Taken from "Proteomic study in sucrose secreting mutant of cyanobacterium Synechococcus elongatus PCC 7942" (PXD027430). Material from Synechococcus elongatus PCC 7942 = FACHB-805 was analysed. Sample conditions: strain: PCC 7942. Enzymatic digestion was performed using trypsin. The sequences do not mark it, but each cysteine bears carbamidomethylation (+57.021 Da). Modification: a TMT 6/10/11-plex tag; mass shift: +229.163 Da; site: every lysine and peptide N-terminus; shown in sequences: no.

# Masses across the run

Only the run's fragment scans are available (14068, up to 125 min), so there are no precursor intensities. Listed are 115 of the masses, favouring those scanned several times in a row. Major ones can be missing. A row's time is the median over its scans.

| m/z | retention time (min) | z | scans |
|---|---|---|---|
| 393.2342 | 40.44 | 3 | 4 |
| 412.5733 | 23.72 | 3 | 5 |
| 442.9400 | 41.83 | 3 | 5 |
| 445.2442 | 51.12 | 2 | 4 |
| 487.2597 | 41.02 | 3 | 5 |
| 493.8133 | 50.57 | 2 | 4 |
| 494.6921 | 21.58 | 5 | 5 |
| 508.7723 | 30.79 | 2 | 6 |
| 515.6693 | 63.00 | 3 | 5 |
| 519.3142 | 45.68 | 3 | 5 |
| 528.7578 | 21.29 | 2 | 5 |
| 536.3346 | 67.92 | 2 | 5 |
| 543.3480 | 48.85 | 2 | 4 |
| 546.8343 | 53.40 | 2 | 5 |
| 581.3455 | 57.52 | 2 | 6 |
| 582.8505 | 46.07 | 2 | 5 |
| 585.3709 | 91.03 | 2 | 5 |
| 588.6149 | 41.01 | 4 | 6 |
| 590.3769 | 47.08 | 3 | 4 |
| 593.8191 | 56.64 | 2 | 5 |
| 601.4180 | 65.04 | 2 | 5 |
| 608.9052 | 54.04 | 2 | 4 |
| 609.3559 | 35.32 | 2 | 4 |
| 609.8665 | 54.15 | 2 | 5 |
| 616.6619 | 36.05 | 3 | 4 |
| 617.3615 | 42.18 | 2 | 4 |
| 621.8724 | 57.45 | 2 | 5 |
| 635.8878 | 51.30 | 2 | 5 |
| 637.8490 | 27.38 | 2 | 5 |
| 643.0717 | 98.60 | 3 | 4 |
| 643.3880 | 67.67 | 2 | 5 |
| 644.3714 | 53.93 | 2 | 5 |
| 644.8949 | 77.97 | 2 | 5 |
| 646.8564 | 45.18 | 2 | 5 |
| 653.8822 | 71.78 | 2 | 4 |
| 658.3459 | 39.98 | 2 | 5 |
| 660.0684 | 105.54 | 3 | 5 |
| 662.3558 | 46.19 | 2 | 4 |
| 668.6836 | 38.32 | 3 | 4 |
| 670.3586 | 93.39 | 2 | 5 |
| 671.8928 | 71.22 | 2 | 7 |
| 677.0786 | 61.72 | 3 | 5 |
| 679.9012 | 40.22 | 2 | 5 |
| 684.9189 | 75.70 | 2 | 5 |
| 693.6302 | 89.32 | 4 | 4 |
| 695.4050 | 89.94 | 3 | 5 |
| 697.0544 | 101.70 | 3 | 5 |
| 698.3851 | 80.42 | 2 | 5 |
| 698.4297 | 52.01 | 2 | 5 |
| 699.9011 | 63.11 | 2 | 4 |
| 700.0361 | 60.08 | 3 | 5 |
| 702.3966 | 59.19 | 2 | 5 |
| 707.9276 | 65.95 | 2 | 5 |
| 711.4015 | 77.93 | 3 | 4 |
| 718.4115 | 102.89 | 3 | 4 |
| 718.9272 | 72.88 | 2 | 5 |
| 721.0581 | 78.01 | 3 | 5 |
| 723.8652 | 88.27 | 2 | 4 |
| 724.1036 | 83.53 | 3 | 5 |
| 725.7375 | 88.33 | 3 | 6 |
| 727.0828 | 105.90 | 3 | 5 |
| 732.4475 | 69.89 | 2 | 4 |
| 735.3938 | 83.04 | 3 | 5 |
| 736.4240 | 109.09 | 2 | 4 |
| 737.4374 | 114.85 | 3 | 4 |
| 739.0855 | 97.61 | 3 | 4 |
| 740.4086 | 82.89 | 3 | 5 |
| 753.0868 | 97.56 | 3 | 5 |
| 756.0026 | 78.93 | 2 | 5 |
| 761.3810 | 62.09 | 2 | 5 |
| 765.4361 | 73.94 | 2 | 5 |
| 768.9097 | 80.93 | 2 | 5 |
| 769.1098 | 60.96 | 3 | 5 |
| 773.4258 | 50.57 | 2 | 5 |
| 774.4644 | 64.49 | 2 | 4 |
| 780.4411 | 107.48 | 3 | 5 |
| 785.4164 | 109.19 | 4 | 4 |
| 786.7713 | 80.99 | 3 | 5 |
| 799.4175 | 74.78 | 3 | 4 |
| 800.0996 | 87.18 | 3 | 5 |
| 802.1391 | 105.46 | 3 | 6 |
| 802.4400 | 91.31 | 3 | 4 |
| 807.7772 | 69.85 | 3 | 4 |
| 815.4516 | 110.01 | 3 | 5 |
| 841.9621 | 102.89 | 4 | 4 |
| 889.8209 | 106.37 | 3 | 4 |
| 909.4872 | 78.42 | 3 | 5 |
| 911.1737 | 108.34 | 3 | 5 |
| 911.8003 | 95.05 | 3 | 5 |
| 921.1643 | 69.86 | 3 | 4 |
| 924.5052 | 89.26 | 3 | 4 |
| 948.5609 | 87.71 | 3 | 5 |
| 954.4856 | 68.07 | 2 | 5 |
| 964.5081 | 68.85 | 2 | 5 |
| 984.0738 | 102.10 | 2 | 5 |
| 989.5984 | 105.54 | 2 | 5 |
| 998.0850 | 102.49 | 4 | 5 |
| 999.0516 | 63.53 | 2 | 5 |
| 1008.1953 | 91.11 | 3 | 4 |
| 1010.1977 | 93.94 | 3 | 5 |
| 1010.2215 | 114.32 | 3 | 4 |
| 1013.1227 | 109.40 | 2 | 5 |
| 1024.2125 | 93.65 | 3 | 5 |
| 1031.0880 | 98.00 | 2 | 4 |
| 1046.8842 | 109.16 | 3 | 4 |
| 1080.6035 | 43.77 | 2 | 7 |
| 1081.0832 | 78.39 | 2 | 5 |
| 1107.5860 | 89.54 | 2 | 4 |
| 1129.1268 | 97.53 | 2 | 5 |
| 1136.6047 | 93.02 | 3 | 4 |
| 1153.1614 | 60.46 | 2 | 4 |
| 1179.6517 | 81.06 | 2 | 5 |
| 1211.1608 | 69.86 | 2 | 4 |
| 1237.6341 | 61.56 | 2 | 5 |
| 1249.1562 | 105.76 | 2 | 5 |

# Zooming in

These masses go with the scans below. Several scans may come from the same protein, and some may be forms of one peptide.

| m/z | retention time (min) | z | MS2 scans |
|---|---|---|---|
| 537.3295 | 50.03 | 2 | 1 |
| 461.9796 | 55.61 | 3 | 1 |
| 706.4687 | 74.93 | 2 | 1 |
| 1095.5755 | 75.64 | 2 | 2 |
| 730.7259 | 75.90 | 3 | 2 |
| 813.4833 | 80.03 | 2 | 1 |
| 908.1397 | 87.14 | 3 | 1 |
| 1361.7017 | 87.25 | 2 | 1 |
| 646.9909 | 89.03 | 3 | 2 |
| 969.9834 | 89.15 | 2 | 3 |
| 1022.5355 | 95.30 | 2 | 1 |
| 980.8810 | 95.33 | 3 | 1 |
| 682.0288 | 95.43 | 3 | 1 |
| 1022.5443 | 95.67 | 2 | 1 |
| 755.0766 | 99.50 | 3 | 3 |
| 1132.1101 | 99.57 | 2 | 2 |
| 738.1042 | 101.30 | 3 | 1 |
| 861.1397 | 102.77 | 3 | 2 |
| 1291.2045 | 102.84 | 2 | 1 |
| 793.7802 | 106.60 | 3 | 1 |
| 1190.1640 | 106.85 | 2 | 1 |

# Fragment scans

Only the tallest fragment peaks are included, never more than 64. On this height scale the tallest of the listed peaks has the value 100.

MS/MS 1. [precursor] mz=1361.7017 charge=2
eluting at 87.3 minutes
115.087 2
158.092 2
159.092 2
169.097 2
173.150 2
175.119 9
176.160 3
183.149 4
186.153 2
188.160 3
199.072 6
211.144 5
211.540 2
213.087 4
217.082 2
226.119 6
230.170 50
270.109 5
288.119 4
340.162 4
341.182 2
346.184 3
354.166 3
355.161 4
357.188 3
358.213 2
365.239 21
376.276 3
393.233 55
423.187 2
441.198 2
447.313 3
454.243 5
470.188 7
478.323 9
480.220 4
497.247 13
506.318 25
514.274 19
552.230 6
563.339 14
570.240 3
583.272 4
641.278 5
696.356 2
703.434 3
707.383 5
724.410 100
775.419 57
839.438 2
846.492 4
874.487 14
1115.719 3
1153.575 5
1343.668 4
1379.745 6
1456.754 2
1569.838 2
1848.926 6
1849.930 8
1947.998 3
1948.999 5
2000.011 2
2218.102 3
Ion assignments:
y1 +R: 175.119
y3 +GN: 346.184
y5 +PA: 514.274
y7 +PI: 724.410
y8 +D: 839.438
y10 +WQ: 1153.575
y12 +LI: 1379.745
y16: 1848.926
y17 +V: 1947.998
b1 +Y: 393.233
b2 +I: 506.318
b3 +G: 563.339
b5 +PD: 775.419
b6 +V: 874.487
b10: 1343.668
b11 +L: 1456.754
b12 +I: 1569.838
y1-NH3: 158.092
y5-NH3: 497.247
y7-NH3: 707.383
a1: 365.239
a2: 478.323
a6: 846.492
internal PA: 169.097
internal PI-CO: 183.149
internal PI: 211.144
internal PD: 213.087
internal PQ: 226.119
internal GPD: 270.109
internal PAGN: 340.162
internal PQE: 355.161
internal PQED: 470.188
internal PQEDL: 583.272
internal PQEDLI: 696.356
immonium W: 159.092
intact tag: 230.170
y16 13C: 1849.930
y17 13C: 1948.999
Call: YIGPDVPQEDLIWQDPIPAGNR
Certainty: 99%
Competing matches: none found
From: Catalase-peroxidase (katG, Q31MN3)

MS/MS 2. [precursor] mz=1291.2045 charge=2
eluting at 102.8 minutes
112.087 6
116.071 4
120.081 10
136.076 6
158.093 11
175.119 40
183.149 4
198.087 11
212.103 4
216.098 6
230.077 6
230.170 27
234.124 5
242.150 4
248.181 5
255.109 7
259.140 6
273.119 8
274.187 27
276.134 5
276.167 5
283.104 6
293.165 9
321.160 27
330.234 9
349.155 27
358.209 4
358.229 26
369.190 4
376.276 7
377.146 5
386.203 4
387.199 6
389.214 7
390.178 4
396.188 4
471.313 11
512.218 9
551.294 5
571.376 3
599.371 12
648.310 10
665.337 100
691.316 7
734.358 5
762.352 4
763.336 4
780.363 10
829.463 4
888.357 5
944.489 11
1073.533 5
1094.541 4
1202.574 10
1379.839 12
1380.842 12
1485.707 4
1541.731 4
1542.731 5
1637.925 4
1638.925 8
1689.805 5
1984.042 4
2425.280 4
Ion assignments:
y1 +R: 175.119
y13: 1379.839
y15 +EE: 1637.925
b1 +Q: 358.229
b2 +L: 471.313
b3 +Q: 599.371
b5 +TE: 829.463
b6 +D: 944.489
b7 +E: 1073.533
b8 +E: 1202.574
y1-NH3: 158.093
a1: 330.234
a3: 571.376
immonium R-NH3: 112.087
intact tag: 230.170
y13 13C: 1380.842
y15 13C: 1638.925
Call: QLQTEDEEPIAALQALQSVLR
Certainty: 90%
Competing matches: none found
From: FIST C-domain domain-containing protein (Synpcc7942_0360, Q31RC7)

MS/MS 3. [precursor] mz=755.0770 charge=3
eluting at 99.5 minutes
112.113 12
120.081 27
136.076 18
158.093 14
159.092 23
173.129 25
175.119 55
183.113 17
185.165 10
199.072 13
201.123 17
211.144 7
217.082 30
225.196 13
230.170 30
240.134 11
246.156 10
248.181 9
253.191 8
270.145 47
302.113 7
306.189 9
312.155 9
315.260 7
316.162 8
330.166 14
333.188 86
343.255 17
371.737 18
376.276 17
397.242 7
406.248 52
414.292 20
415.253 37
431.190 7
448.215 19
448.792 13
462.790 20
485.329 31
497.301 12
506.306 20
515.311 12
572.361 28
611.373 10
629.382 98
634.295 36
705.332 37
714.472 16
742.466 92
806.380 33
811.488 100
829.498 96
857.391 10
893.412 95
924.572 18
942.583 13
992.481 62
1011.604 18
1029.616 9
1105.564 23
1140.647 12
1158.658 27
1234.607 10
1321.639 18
Ion assignments:
y1 +R: 175.119
y2 +A: 246.156
y3 +S: 333.188
y4 +D: 448.215
y5 +W: 634.295
y6 +A: 705.332
y7 +T: 806.380
y8 +S: 893.412
y9 +V: 992.481
y10 +L: 1105.564
y11 +E: 1234.607
y12 +S: 1321.639
b1 +I: 343.255
b2 +A: 414.292
b3 +A: 485.329
b4 +S: 572.361
b5 +G: 629.382
b6 +L: 742.466
b7 +S: 829.498
b8 +I: 942.583
b9 +S: 1029.616
b10 +E: 1158.658
y1-NH3: 158.093
y3-NH3: 316.162
y4-NH3: 431.190
b5-H2O: 611.373
b7-H2O: 811.488
b8-H2O: 924.572
b9-H2O: 1011.604
b10-H2O: 1140.647
a1: 315.260
a6: 714.472
internal LS-CO: 173.129
internal LS-H2O: 183.113
internal SE-H2O: 199.072
internal LS: 201.123
internal SE: 217.082
internal WD: 302.113
internal ISE-H2O: 312.155
internal ISE: 330.166
immonium W: 159.092
intact tag: 230.170
Call: IAASGLSISELVSTAWDSAR
Certainty: 99%
Competing matches: none found
From: Catalase-peroxidase (katG, Q31MN3)

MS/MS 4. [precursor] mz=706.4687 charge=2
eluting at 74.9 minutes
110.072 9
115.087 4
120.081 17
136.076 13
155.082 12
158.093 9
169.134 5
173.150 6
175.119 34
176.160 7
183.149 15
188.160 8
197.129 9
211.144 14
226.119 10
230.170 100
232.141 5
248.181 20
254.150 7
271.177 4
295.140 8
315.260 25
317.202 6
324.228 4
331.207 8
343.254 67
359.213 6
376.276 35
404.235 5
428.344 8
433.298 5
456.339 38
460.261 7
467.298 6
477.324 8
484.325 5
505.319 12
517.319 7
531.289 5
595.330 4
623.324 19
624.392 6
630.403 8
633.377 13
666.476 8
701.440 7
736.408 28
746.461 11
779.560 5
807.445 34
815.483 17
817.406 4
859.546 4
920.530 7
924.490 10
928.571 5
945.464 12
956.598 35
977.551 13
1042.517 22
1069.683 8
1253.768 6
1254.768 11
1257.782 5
Ion assignments:
y1 +K: 376.276
y2 +E: 505.319
y3 +Q: 633.377
y4 +L: 746.461
y5 +L: 859.546
y6 +P: 956.598
y7 +L: 1069.683
b1 +L: 343.254
b2 +L: 456.339
b4 +PL: 666.476
b5 +L: 779.560
a1: 315.260
a2: 428.344
internal LPL: 324.228
intact tag: 230.170
Call: LLPLLQEK
Certainty: 99%
Competing matches: none found
From: FIST C-domain domain-containing protein (Synpcc7942_0360, Q31RC7)

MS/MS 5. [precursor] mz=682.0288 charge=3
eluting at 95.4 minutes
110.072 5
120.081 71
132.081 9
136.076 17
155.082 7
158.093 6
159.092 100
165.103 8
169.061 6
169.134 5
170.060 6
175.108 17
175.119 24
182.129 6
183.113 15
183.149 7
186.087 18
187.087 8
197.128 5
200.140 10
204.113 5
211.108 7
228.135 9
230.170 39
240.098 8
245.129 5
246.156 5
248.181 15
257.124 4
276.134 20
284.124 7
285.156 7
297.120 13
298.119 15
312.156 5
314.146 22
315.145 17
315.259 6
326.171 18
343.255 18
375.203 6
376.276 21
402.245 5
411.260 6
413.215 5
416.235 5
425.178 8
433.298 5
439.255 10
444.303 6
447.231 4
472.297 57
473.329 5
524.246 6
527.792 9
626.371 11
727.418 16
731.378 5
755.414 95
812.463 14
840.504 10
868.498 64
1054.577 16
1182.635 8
Ion assignments:
y2 +VG: 175.108
b1 +L: 343.255
b2 +E: 472.297
b4 +PG: 626.371
b5 +E: 755.414
b6 +I: 868.498
b7 +W: 1054.577
b8 +Q: 1182.635
y3-H2O: 285.156
a1: 315.259
a2: 444.303
a5: 727.418
a6: 840.504
internal PG: 155.082
internal QG-CO: 158.093
internal QG: 186.087
internal QV-CO: 200.140
internal QV: 228.135
internal QQ: 257.124
internal FQ: 276.134
internal EPG: 284.124
internal QGQ: 314.146
internal WQ: 315.145
internal QVF: 375.203
internal GQQV: 413.215
immonium F: 120.081
immonium W: 159.092
intact tag: 230.170
Call: LEPGEIWQGQQVFQVG
Certainty: 99%
Competing matches: none found
From: Putative glucose-6-phosphate 1-epimerase (Synpcc7942_0846, Q31PZ2)

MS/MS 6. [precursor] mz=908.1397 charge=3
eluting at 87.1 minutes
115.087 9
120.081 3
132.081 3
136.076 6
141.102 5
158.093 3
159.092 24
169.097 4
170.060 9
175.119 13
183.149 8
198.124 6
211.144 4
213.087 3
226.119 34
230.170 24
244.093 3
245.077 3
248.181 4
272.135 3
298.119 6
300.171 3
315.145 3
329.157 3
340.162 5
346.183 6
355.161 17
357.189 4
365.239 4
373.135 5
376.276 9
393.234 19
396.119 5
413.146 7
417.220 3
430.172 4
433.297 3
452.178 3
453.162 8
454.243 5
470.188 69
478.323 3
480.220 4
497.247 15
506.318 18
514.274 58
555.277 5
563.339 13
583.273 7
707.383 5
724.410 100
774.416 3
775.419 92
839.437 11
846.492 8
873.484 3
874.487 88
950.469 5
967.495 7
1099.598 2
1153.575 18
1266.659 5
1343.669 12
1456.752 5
The same neutral mass as scan 1, at another charge and at about the same time. Recurring here: scan 1's b10, b11, y1, y3, y5, y7, y8 and y10.
Ion assignments:
y1 +R: 175.119
y3 +GN: 346.183
y4 +A: 417.220
y5 +P: 514.274
y7 +PI: 724.410
y8 +D: 839.437
y9 +Q: 967.495
y10 +W: 1153.575
y11 +I: 1266.659
b1 +Y: 393.234
b2 +I: 506.318
b3 +G: 563.339
b5 +PD: 775.419
b6 +V: 874.487
b8 +PQ: 1099.598
b10 +ED: 1343.669
b11 +L: 1456.752
y1-NH3: 158.093
y2-NH3: 272.135
y3-NH3: 329.157
y5-NH3: 497.247
y7-NH3: 707.383
y9-NH3: 950.469
a1: 365.239
a2: 478.323
a6: 846.492
internal PA-CO: 141.102
internal PA: 169.097
internal PI-CO: 183.149
internal PQ-CO: 198.124
internal PI: 211.144
internal PD: 213.087
internal PQ: 226.119
internal QD: 244.093
internal ED: 245.077
internal IW: 300.171
internal WQ: 315.145
internal PAGN: 340.162
internal PQE: 355.161
internal QED: 373.135
internal WQD: 430.172
internal PQED: 470.188
internal PQEDL: 583.273
immonium Y: 136.076
immonium W: 159.092
intact tag: 230.170
Call: YIGPDVPQEDLIWQDPIPAGNR
Certainty: 99%
Competing matches: none found
From: Catalase-peroxidase (katG, Q31MN3)

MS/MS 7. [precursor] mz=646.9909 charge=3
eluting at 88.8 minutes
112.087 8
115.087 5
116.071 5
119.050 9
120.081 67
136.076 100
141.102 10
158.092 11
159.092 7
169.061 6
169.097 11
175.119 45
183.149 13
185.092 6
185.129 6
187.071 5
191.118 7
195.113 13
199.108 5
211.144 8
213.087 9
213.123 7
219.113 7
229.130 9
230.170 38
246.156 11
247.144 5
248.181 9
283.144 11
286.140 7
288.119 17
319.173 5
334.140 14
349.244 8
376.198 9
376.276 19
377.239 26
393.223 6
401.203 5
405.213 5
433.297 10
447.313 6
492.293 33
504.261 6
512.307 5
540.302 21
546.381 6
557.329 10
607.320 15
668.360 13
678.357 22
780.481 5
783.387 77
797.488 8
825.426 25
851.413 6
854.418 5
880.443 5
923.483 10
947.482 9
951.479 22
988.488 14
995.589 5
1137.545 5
Ion assignments:
y1 +R: 175.119
y2 +A: 246.156
y3 +F: 393.223
y4 +V: 492.293
y5 +D: 607.320
y6 +A: 678.357
y7 +F: 825.426
y8 +Y: 988.488
b1 +F: 377.239
b2 +Y: 540.302
b3 +Q: 668.360
b4 +D: 783.387
b5 +P: 880.443
b6 +A: 951.479
y1-NH3: 158.092
y2-NH3: 229.130
y3-NH3: 376.198
a1: 349.244
a2: 512.307
a6: 923.483
internal PA-CO: 141.102
internal PA: 169.097
internal DP-CO: 185.092
internal AD: 187.071
internal FA-CO: 191.118
internal DP: 213.087
internal FA: 219.113
internal VF: 247.144
internal ADV: 286.140
internal FAD: 334.140
immonium R-NH3: 112.087
immonium F: 120.081
immonium Y: 136.076
intact tag: 230.170
Call: FYQDPAYFADVFAR
Certainty: 99%
Competing matches: none found
From: Catalase-peroxidase (katG, Q31MN3)

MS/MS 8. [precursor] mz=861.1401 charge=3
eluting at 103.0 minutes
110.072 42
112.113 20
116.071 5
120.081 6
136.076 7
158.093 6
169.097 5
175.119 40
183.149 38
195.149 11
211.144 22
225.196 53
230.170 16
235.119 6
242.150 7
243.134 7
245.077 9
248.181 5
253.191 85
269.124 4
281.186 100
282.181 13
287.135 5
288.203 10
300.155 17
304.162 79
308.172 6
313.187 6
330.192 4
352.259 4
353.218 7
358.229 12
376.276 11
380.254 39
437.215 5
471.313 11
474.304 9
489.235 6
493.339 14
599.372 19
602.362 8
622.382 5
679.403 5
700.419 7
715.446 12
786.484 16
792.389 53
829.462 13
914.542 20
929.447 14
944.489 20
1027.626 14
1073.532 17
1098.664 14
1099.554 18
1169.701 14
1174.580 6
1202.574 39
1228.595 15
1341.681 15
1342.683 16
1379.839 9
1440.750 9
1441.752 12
The same neutral mass as scan 2, at another charge and at about the same time. The peaks in common include that scan's b2, b3, b5, b6, b7, b8, y1 and y13.
Ion assignments:
y1 +R: 175.119
y2 +L: 288.203
y4 +SV: 474.304
y5 +Q: 602.362
y6 +L: 715.446
y7 +A: 786.484
y8 +Q: 914.542
y9 +L: 1027.626
y10 +A: 1098.664
y11 +A: 1169.701
y13 +PI: 1379.839
b1 +Q: 358.229
b2 +L: 471.313
b3 +Q: 599.372
b4 +T: 700.419
b5 +E: 829.462
b6 +D: 944.489
b7 +E: 1073.532
b8 +E: 1202.574
y1-NH3: 158.093
a8: 1174.580
internal PIA: 282.181
internal ALQ: 313.187
internal PIAA: 353.218
intact tag: 230.170
Call: QLQTEDEEPIAALQALQSVLR
Certainty: 99%
Competing matches: none found
From: FIST C-domain domain-containing protein (Synpcc7942_0360, Q31RC7)

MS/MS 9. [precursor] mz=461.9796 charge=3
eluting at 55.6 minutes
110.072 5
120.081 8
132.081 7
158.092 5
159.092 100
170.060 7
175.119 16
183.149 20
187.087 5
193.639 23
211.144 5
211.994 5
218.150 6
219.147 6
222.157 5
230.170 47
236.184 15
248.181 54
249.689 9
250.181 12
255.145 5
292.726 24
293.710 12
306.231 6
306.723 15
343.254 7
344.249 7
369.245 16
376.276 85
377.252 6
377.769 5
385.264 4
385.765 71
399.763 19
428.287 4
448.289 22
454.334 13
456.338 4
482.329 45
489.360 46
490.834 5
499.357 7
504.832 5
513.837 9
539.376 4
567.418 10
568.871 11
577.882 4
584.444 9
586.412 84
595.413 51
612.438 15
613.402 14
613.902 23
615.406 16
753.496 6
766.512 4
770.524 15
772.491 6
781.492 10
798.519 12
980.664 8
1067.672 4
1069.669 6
Ion assignments:
y1 +K: 376.276
y2 +I: 489.360
y3 +P: 586.412
y3++: 293.710
y4 +W: 772.491
b1++ +R: 193.639
b2 +L: 499.357
b2++: 250.181
b3 +L: 612.438
b3++: 306.723
b4 +W: 798.519
b4++: 399.763
b5++ +P: 448.289
b6++ +I: 504.832
b2-NH3: 482.329
b3-NH3: 595.413
b4-NH3: 781.492
a3: 584.444
a4: 770.524
internal PI-CO: 183.149
internal PI: 211.144
immonium W: 159.092
intact tag: 230.170
Call: RLLWPIK
Certainty: 99%
Competing matches: none found
From: Catalase-peroxidase (katG, Q31MN3)

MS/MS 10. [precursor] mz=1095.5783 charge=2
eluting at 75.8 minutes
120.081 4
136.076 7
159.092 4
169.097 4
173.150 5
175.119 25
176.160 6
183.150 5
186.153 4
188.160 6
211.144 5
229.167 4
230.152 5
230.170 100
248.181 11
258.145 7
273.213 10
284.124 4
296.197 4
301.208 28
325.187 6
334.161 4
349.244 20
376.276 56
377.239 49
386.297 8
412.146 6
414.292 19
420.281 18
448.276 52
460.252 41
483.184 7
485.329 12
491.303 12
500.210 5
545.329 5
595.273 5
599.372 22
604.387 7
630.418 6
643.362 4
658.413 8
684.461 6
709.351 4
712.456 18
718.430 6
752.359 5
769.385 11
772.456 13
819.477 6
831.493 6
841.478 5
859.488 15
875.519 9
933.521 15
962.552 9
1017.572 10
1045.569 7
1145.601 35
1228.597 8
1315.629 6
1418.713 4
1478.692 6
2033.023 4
Ion assignments:
y1 +K: 376.276
y2 +D: 491.303
y3 +L: 604.387
y4 +N: 718.430
y5 +T: 819.477
y6 +N: 933.521
y8 +PD: 1145.601
y10 +SW: 1418.713
b1 +F: 377.239
b2 +A: 448.276
b3 +P: 545.329
b4 +L: 658.413
b5 +N: 772.456
b6 +S: 859.488
b7 +W: 1045.569
b6-H2O: 841.478
a1: 349.244
a2: 420.281
a4: 630.418
a6: 831.493
a7: 1017.572
internal AP: 169.097
internal PL-CO: 183.150
internal PL: 211.144
internal PLN: 325.187
immonium F: 120.081
immonium W: 159.092
intact tag: 230.170
Call: FAPLNSWPDNTNLDK
Certainty: 90%
Competing matches: none found
From: Catalase-peroxidase (katG, Q31MN3)
Likely also present: AIANLYSPSFQPPDGLDR/2 at m/z 1095.57, with y1 175.119, b2 414.292, y4 460.252, b3 485.329, b4 599.372, b5 712.456, y7 769.385, b6 875.519, b7 962.552, y11 1228.597, y12 1315.629, y13 1478.692

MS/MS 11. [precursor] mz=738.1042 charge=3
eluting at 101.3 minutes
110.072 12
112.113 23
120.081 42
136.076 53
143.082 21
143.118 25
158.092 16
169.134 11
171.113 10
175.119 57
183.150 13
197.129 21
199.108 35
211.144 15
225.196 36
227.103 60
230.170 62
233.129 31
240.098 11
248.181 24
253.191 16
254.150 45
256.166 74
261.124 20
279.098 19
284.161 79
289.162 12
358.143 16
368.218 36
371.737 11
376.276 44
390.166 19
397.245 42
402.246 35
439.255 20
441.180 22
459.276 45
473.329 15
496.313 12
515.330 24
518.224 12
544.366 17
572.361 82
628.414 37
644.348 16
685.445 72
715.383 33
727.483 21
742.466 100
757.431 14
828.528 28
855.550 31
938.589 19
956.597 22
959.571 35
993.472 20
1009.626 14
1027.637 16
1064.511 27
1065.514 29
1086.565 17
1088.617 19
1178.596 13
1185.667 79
Ion assignments:
y1 +R: 175.119
y4 +GGL: 402.246
y5 +I: 515.330
y6 +L: 628.414
y7 +V: 727.483
y8 +T: 828.528
y9 +M: 959.571
y10 +E: 1088.617
y11 +P: 1185.667
b2 +TQ: 459.276
b3 +L: 572.361
b4 +L: 685.445
b5 +G: 742.466
b6 +L: 855.550
b7 +T: 956.597
b8 +A: 1027.637
y1-NH3: 158.092
b7-H2O: 938.589
b8-H2O: 1009.626
a3: 544.366
internal PEM: 358.143
intact tag: 230.170
Call: TQLLGLTAPEMTVLIGGLR
Certainty: 99%
Competing matches: none found
From: Catalase-peroxidase (katG, Q31MN3)

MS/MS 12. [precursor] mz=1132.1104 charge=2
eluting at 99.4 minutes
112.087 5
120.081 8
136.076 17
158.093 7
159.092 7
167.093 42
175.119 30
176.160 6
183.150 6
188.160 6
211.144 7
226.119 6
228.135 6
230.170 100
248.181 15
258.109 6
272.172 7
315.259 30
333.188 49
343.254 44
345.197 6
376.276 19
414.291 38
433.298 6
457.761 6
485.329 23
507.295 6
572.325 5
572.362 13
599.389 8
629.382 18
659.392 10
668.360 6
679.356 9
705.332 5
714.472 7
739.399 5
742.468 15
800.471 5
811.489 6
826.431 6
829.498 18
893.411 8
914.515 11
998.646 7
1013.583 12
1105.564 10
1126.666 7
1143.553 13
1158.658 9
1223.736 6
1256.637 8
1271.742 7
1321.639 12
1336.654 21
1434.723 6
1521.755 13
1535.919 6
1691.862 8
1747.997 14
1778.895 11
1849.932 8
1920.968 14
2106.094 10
The same neutral mass as scan 3, in a different charge state and at about the same time. The peaks in common include scan 3's b7, b10, y1, y3, y6, y8, y10 and y12.
Ion assignments:
y1 +R: 175.119
y3 +SA: 333.188
y6 +AWD: 705.332
y8 +ST: 893.411
y10 +LV: 1105.564
y12 +SE: 1321.639
y13 +I: 1434.723
y14 +S: 1521.755
y16 +GL: 1691.862
y17 +S: 1778.895
y18 +A: 1849.932
y19 +A: 1920.968
b1 +I: 343.254
b2 +A: 414.291
b3 +A: 485.329
b4 +S: 572.362
b5 +G: 629.382
b6 +L: 742.468
b7 +S: 829.498
b10 +ISE: 1158.658
b11 +L: 1271.742
y1-NH3: 158.093
b7-H2O: 811.489
a1: 315.259
a6: 714.472
immonium R-NH3: 112.087
immonium W: 159.092
intact tag: 230.170
Call: IAASGLSISELVSTAWDSAR
Certainty: 99%
Competing matches: none found
From: Catalase-peroxidase (katG, Q31MN3)

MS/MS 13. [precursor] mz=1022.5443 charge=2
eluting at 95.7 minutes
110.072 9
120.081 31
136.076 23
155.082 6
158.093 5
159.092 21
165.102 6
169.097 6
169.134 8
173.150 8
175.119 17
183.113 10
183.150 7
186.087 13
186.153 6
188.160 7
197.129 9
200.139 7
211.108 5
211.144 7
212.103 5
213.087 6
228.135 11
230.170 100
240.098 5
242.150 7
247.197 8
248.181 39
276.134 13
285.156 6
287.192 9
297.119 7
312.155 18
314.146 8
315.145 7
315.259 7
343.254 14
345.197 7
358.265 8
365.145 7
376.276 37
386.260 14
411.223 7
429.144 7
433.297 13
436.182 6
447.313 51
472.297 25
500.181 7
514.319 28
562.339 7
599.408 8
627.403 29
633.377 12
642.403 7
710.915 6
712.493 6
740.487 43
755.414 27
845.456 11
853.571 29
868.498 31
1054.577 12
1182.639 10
The same neutral mass as scan 5, in a different charge state and at about the same time. The peaks in common include that scan's b1, b2, b5, b6, b7 and b8.
Ion assignments:
b1 +L: 343.254
b2 +E: 472.297
b5 +PGE: 755.414
b6 +I: 868.498
b7 +W: 1054.577
b8 +Q: 1182.639
y3-H2O: 285.156
a1: 315.259
immonium F: 120.081
immonium W: 159.092
intact tag: 230.170
Call: LEPGEIWQGQQVFQVG
Certainty: 90%
Competing matches: none found
From: Putative glucose-6-phosphate 1-epimerase (Synpcc7942_0846, Q31PZ2)

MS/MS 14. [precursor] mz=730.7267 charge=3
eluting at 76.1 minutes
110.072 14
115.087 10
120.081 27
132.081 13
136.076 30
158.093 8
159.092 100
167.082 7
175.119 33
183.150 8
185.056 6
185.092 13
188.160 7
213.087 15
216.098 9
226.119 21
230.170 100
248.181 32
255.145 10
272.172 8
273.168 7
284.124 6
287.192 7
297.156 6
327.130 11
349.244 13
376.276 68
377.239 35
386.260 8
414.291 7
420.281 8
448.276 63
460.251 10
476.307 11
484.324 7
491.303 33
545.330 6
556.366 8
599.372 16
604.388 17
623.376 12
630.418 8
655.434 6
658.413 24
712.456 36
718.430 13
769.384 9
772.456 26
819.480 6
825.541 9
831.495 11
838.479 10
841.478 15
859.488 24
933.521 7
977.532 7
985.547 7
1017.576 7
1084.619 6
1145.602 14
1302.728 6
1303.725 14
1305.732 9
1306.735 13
The same neutral mass as scan 10, in a different charge state and at about the same time. The peaks in common include scan 10's b6, y1, y2, y3, y4, y5, y6 and y8.
Ion assignments:
y1 +K: 376.276
y2 +D: 491.303
y3 +L: 604.388
y4 +N: 718.430
y5 +T: 819.480
y6 +N: 933.521
y8 +PD: 1145.602
b1 +F: 377.239
b2 +A: 448.276
b3 +P: 545.330
b4 +L: 658.413
b5 +N: 772.456
b6 +S: 859.488
b6-H2O: 841.478
a1: 349.244
a2: 420.281
a4: 630.418
a6: 831.495
internal PD-CO: 185.092
internal PD: 213.087
internal NT: 216.098
internal PDN: 327.130
immonium F: 120.081
immonium W: 159.092
intact tag: 230.170
Call: FAPLNSWPDNTNLDK
Certainty: 99%
Competing matches: none found
From: Catalase-peroxidase (katG, Q31MN3)

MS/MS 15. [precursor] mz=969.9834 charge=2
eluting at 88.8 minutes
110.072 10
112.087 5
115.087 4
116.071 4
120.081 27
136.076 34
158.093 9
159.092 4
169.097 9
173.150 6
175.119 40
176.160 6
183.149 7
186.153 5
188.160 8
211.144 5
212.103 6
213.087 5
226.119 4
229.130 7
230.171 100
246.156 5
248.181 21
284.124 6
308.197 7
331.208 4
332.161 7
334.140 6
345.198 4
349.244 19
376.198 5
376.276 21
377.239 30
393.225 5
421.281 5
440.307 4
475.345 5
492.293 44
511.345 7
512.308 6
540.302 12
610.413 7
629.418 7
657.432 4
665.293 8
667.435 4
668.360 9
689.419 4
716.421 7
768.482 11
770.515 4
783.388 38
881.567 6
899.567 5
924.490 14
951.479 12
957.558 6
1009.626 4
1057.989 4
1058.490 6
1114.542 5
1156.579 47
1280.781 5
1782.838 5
Same neutral mass as scan 7, in a different charge state and at about the same time. Recurring here: scan 7's b2, b3, b4, b6, y1, y2, y3 and y4.
Ion assignments:
y1 +R: 175.119
y2 +A: 246.156
y3 +F: 393.225
y4 +V: 492.293
y10: 1156.579
b1 +F: 377.239
b2 +Y: 540.302
b3 +Q: 668.360
b4 +D: 783.388
b6 +PA: 951.479
b7 +Y: 1114.542
y1-NH3: 158.093
y2-NH3: 229.130
y3-NH3: 376.198
a1: 349.244
a2: 512.308
internal PA: 169.097
internal DP: 213.087
internal DPA: 284.124
internal PAY: 332.161
internal FAD: 334.140
internal PAYFAD: 665.293
immonium R-NH3: 112.087
immonium F: 120.081
immonium Y: 136.076
intact tag: 230.171
Call: FYQDPAYFADVFAR
Certainty: 99%
Competing matches: none found
From: Catalase-peroxidase (katG, Q31MN3)

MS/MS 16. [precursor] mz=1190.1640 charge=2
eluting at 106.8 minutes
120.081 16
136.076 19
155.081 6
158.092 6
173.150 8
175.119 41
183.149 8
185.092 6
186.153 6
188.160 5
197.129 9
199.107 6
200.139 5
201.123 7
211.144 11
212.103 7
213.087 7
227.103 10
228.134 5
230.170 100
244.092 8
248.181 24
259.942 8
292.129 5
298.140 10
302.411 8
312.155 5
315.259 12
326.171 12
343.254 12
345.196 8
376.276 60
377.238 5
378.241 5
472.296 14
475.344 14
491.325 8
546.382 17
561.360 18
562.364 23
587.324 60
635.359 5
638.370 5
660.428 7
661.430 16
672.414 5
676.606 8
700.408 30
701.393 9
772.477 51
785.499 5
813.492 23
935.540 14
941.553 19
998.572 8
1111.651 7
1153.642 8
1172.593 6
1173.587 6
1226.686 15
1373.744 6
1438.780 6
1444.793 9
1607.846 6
Ion assignments:
y1 +K: 376.276
y2 +V: 475.344
y3 +A: 546.382
y5 +PE: 772.477
y6 +Y: 935.540
y8 +FA: 1153.642
y11 +GLD: 1438.780
b1 +I: 343.254
b2 +E: 472.296
b3 +D: 587.324
b4 +L: 700.408
b5 +L: 813.492
b6 +Q: 941.553
b7 +G: 998.572
b8 +L: 1111.651
b9 +D: 1226.686
b10 +F: 1373.744
b11 +A: 1444.793
b12 +Y: 1607.846
a1: 315.259
a4: 672.414
a5: 785.499
internal PE-CO: 199.107
internal PE: 227.103
internal PEA: 298.140
immonium F: 120.081
immonium Y: 136.076
intact tag: 230.170
Call: IEDLLQGLDFAYPEAVK
Certainty: 99%
Competing matches: none found
From: FIST C-domain domain-containing protein (Synpcc7942_0360, Q31RC7)

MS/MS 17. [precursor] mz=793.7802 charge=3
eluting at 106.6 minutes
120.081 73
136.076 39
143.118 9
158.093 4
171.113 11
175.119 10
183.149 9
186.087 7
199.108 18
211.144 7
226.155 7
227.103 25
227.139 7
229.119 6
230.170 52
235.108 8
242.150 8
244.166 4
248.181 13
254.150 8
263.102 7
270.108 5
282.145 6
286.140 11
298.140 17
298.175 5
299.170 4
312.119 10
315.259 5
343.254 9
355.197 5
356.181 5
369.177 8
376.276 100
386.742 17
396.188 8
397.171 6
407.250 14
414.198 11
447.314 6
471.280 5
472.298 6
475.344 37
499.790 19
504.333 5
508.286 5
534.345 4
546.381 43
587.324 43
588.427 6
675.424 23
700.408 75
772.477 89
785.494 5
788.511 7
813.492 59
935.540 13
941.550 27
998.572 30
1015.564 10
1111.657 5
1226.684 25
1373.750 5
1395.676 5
The same neutral mass as scan 16, in a different charge state and at about the same time. Shared peaks include that scan's b8, b9, b10, y1, y2, y3, y5 and y6.
Ion assignments:
y1 +K: 376.276
y2 +V: 475.344
y3 +A: 546.381
y4 +E: 675.424
y5 +P: 772.477
y5++: 386.742
y6 +Y: 935.540
b1 +I: 343.254
b2 +E: 472.298
b3 +D: 587.324
b4 +L: 700.408
b5 +L: 813.492
b6 +Q: 941.550
b7 +G: 998.572
b8 +L: 1111.657
b9 +D: 1226.684
b10 +F: 1373.750
a1: 315.259
a5: 785.494
internal GL-CO: 143.118
internal QG-CO: 158.093
internal GL: 171.113
internal QG: 186.087
internal PE-CO: 199.108
internal PE: 227.103
internal DL: 229.119
internal AY: 235.108
internal LQ: 242.150
internal DF: 263.102
internal GLD: 286.140
internal PEA: 298.140
internal LQG: 299.170
internal QGLD: 414.198
immonium F: 120.081
immonium Y: 136.076
intact tag: 230.170
Call: IEDLLQGLDFAYPEAVK
Certainty: 99%
Competing matches: none found
From: FIST C-domain domain-containing protein (Synpcc7942_0360, Q31RC7)

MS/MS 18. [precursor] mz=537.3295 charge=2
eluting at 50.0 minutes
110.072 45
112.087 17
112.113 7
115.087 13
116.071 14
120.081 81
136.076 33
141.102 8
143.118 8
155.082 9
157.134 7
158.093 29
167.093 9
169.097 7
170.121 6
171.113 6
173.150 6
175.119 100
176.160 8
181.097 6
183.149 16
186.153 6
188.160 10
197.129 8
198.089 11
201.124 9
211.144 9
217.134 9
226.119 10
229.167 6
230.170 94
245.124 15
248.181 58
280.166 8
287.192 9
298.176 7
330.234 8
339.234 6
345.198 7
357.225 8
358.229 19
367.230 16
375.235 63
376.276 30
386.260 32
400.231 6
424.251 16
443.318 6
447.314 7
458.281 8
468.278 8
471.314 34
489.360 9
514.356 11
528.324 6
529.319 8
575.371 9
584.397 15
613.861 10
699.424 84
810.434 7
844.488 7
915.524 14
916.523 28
Ion assignments:
y1 +R: 175.119
y3 +LS: 375.235
b1 +G: 287.192
b2 +A: 358.229
b3 +L: 471.314
b4 +L: 584.397
b5 +D: 699.424
y1-NH3: 158.093
y2-NH3: 245.124
y3-H2O: 357.225
a2: 330.234
a3: 443.318
precursor-H2O++: 528.324
immonium R-NH3: 112.087
intact tag: 230.170
Call: GALLDLSR
Certainty: 99%
Competing matches: none found
From: Transcriptional regulator, ABC transporter (Synpcc7942_2417, Q31KH2)

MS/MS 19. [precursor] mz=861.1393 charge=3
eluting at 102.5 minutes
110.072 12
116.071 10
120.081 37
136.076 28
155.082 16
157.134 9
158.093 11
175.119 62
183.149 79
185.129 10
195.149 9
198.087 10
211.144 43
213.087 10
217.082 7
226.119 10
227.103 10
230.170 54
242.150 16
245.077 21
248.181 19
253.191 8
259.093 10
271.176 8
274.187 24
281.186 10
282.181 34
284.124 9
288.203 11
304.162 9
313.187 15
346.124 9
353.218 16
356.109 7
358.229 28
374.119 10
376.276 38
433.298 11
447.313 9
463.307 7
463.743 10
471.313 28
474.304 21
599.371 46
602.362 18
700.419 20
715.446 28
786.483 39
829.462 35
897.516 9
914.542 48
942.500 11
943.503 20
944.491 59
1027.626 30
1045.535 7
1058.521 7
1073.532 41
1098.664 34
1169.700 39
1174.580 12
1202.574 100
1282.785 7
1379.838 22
Same neutral mass as scan 2, at another charge and at about the same time. The peaks in common include that scan's b2, b3, b5, b6, b7, b8, y1 and y13.
Ion assignments:
y1 +R: 175.119
y2 +L: 288.203
y4 +SV: 474.304
y5 +Q: 602.362
y6 +L: 715.446
y7 +A: 786.483
y8 +Q: 914.542
y9 +L: 1027.626
y10 +A: 1098.664
y11 +A: 1169.700
y12 +I: 1282.785
y13 +P: 1379.838
b1 +Q: 358.229
b2 +L: 471.313
b3 +Q: 599.371
b4 +T: 700.419
b5 +E: 829.462
b6 +D: 944.491
b7 +E: 1073.532
b8 +E: 1202.574
y1-NH3: 158.093
y2-NH3: 271.176
y8-NH3: 897.516
a7: 1045.535
a8: 1174.580
internal IA-CO: 157.134
internal PI-CO: 183.149
internal IA: 185.129
internal PI: 211.144
internal ED-CO: 217.082
internal EP: 227.103
internal LQ: 242.150
internal ED: 245.077
internal EE: 259.093
internal PIA: 282.181
internal ALQ: 313.187
internal TED: 346.124
internal PIAA: 353.218
internal EDE-H2O: 356.109
internal EDE: 374.119
intact tag: 230.170
Call: QLQTEDEEPIAALQALQSVLR
Certainty: 99%
Competing matches: none found
From: FIST C-domain domain-containing protein (Synpcc7942_0360, Q31RC7)

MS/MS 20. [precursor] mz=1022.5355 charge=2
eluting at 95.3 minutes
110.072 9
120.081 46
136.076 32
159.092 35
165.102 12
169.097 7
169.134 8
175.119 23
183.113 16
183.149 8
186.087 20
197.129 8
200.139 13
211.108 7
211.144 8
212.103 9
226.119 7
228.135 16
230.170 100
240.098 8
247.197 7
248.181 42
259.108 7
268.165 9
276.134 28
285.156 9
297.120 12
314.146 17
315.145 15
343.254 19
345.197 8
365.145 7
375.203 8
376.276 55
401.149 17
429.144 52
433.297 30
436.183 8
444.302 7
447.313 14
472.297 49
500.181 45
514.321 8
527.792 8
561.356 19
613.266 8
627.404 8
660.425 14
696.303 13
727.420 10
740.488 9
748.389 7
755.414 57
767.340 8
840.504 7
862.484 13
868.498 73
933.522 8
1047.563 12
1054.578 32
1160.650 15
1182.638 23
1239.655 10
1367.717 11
The same neutral mass as scan 5, in a different charge state and at about the same time. Recurring here: that scan's b1, b2, b5, b6, b7 and b8.
Ion assignments:
b1 +L: 343.254
b2 +E: 472.297
b5 +PGE: 755.414
b6 +I: 868.498
b7 +W: 1054.578
b8 +Q: 1182.638
b9 +G: 1239.655
b10 +Q: 1367.717
y3-H2O: 285.156
a2: 444.302
a5: 727.420
a6: 840.504
internal QGQ: 314.146
internal QVF: 375.203
immonium F: 120.081
immonium W: 159.092
intact tag: 230.170
Call: LEPGEIWQGQQVFQVG
Certainty: 99%
Competing matches: none found
From: Putative glucose-6-phosphate 1-epimerase (Synpcc7942_0846, Q31PZ2)

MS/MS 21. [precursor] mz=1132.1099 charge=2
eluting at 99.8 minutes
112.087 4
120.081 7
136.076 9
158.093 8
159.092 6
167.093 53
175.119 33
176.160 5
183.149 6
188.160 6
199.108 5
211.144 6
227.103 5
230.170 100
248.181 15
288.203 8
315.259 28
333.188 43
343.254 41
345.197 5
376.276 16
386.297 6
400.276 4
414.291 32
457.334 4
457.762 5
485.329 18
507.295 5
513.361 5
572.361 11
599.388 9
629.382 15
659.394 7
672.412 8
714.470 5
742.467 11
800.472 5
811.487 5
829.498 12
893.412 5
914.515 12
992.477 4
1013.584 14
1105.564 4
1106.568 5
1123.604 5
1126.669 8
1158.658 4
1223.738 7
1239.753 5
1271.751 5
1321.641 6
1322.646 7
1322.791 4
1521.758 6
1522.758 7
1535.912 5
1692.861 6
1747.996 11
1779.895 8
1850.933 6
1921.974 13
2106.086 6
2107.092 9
Same precursor as scan 12 and at about the same time. The peaks in common include that scan's b10, b11, y1, y3, y8, y10, y12 and y14.
Ion assignments:
y1 +R: 175.119
y3 +SA: 333.188
y8: 893.412
y9 +V: 992.477
y10 +L: 1105.564
y12 +SE: 1321.641
y14 +SI: 1521.758
b1 +I: 343.254
b2 +A: 414.291
b3 +A: 485.329
b4 +S: 572.361
b5 +G: 629.382
b6 +L: 742.467
b7 +S: 829.498
b10 +ISE: 1158.658
b11 +L: 1271.751
y1-NH3: 158.093
b7-H2O: 811.487
a1: 315.259
a2: 386.297
a3: 457.334
a6: 714.470
precursor-NH3++: 1123.604
immonium R-NH3: 112.087
immonium W: 159.092
intact tag: 230.170
y10 13C: 1106.568
y12 13C: 1322.646
y14 13C: 1522.758
Call: IAASGLSISELVSTAWDSAR
Certainty: 99%
Competing matches: none found
From: Catalase-peroxidase (katG, Q31MN3)

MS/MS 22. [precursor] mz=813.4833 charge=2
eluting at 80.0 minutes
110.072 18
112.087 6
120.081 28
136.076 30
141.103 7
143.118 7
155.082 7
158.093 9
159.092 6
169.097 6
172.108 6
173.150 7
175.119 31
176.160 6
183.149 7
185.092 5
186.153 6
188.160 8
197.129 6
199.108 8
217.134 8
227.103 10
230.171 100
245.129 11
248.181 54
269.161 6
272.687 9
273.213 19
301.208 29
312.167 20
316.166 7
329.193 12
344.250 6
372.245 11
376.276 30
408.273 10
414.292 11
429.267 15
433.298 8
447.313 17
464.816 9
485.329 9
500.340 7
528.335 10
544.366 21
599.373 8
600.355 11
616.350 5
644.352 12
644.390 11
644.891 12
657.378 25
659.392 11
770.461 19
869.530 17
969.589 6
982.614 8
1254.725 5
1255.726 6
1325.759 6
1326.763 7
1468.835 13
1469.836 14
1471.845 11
Ion assignments:
y1 +R: 175.119
y3 +PG: 329.193
y6 +PFA: 644.352
y9 +IVL: 969.589
y12 +GVE: 1254.725
y13 +A: 1325.759
b1 +A: 301.208
b2 +A: 372.245
b3 +G: 429.267
b4 +V: 528.335
b5 +E: 657.378
b6 +I: 770.461
b7 +V: 869.530
b8 +L: 982.614
y1-NH3: 158.093
y3-NH3: 312.167
a1: 273.213
a2: 344.250
a4: 500.340
internal PFA: 316.166
immonium R-NH3: 112.087
immonium F: 120.081
intact tag: 230.171
y12 13C: 1255.726
y13 13C: 1326.763
Call: AAGVEIVLPFAPGR
Certainty: 99%
Competing matches: none found
From: Catalase-peroxidase (katG, Q31MN3)

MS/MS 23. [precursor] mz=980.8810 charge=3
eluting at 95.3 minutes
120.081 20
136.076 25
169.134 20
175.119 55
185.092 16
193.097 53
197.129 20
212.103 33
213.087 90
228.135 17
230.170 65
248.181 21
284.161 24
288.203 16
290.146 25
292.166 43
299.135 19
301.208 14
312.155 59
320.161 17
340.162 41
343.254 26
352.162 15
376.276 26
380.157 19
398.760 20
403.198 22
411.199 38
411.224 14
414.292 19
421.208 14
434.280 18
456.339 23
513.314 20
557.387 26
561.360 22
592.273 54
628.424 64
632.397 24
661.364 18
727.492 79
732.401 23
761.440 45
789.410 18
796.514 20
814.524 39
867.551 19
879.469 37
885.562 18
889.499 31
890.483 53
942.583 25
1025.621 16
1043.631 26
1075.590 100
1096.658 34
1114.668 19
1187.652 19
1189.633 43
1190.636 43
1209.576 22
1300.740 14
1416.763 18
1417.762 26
Ion assignments:
y1 +R: 175.119
y6: 661.364
y7 +A: 732.401
y8 +F: 879.469
y10 +PV: 1075.590
y11 +N: 1189.633
y13 +NL: 1416.763
b1 +I: 343.254
b2 +L: 456.339
b3 +T: 557.387
b4 +A: 628.424
b5 +V: 727.492
b6 +S: 814.524
b7 +A: 885.562
b8 +G: 942.583
b9 +T: 1043.631
b10 +A: 1114.668
b6-H2O: 796.514
b7-H2O: 867.551
b9-H2O: 1025.621
b10-H2O: 1096.658
internal PDV: 312.155
internal PDVV: 411.224
immonium F: 120.081
intact tag: 230.170
y11 13C: 1190.636
y13 13C: 1417.762
Call: ILTAVSAGTAPDVVNLNPVFASQLASR
Certainty: 99%
Competing matches: none found
From: Transcriptional regulator, ABC transporter (Synpcc7942_2417, Q31KH2)

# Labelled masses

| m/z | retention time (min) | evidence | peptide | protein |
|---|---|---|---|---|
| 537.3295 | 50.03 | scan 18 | GALLDLSR | Transcriptional regulator, ABC transporter (Q31KH2) |
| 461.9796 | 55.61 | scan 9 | RLLWPIK | katG |
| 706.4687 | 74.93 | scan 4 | LLPLLQEK | FIST C-domain domain-containing protein (Q31RC7) |
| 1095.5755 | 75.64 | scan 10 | FAPLNSWPDNTNLDK | katG |
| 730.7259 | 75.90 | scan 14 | FAPLNSWPDNTNLDK | katG |
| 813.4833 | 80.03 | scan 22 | AAGVEIVLPFAPGR | katG |
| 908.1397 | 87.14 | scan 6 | YIGPDVPQEDLIWQDPIPAGNR | katG |
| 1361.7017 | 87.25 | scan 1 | YIGPDVPQEDLIWQDPIPAGNR | katG |
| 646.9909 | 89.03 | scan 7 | FYQDPAYFADVFAR | katG |
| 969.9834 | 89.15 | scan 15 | FYQDPAYFADVFAR | katG |
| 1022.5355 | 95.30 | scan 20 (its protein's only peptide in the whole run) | LEPGEIWQGQQVFQVG | Putative glucose-6-phosphate 1-epimerase (Q31PZ2) (rests on one peptide) |
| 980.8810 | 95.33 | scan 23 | ILTAVSAGTAPDVVNLNPVFASQLASR | Transcriptional regulator, ABC transporter (Q31KH2) |
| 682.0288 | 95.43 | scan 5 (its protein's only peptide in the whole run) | LEPGEIWQGQQVFQVG | Putative glucose-6-phosphate 1-epimerase (Q31PZ2) (rests on one peptide) |
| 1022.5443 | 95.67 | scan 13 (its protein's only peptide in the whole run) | LEPGEIWQGQQVFQVG | Putative glucose-6-phosphate 1-epimerase (Q31PZ2) (rests on one peptide) |
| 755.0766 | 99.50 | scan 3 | IAASGLSISELVSTAWDSAR | katG |
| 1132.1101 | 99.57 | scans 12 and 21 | IAASGLSISELVSTAWDSAR | katG |
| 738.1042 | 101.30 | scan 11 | TQLLGLTAPEMTVLIGGLR | katG |
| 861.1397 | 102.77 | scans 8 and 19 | QLQTEDEEPIAALQALQSVLR | FIST C-domain domain-containing protein (Q31RC7) |
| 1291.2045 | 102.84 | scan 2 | QLQTEDEEPIAALQALQSVLR | FIST C-domain domain-containing protein (Q31RC7) |
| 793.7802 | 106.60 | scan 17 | IEDLLQGLDFAYPEAVK | FIST C-domain domain-containing protein (Q31RC7) |
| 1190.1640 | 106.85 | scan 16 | IEDLLQGLDFAYPEAVK | FIST C-domain domain-containing protein (Q31RC7) |

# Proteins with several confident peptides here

- Scans 1, 3, 6, 7, 9, 10, 11, 12, 14, 15, 21 and 22: 7 peptides of Catalase-peroxidase (katG, Q31MN3). These scans cover residues 116-130, 133-139, 391-404, 420-441, 452-471, 539-552 and 595-613 of its 720 residues.
- Scans 2, 4, 8, 16, 17 and 19: 3 peptides of FIST C-domain domain-containing protein (Synpcc7942_0360, Q31RC7). These scans cover residues 50-57, 145-161 and 226-246 of its 398 residues.
- Scans 18 and 23: 2 peptides of Transcriptional regulator, ABC transporter (Synpcc7942_2417, Q31KH2). These scans cover residues 76-110 of its 421 residues.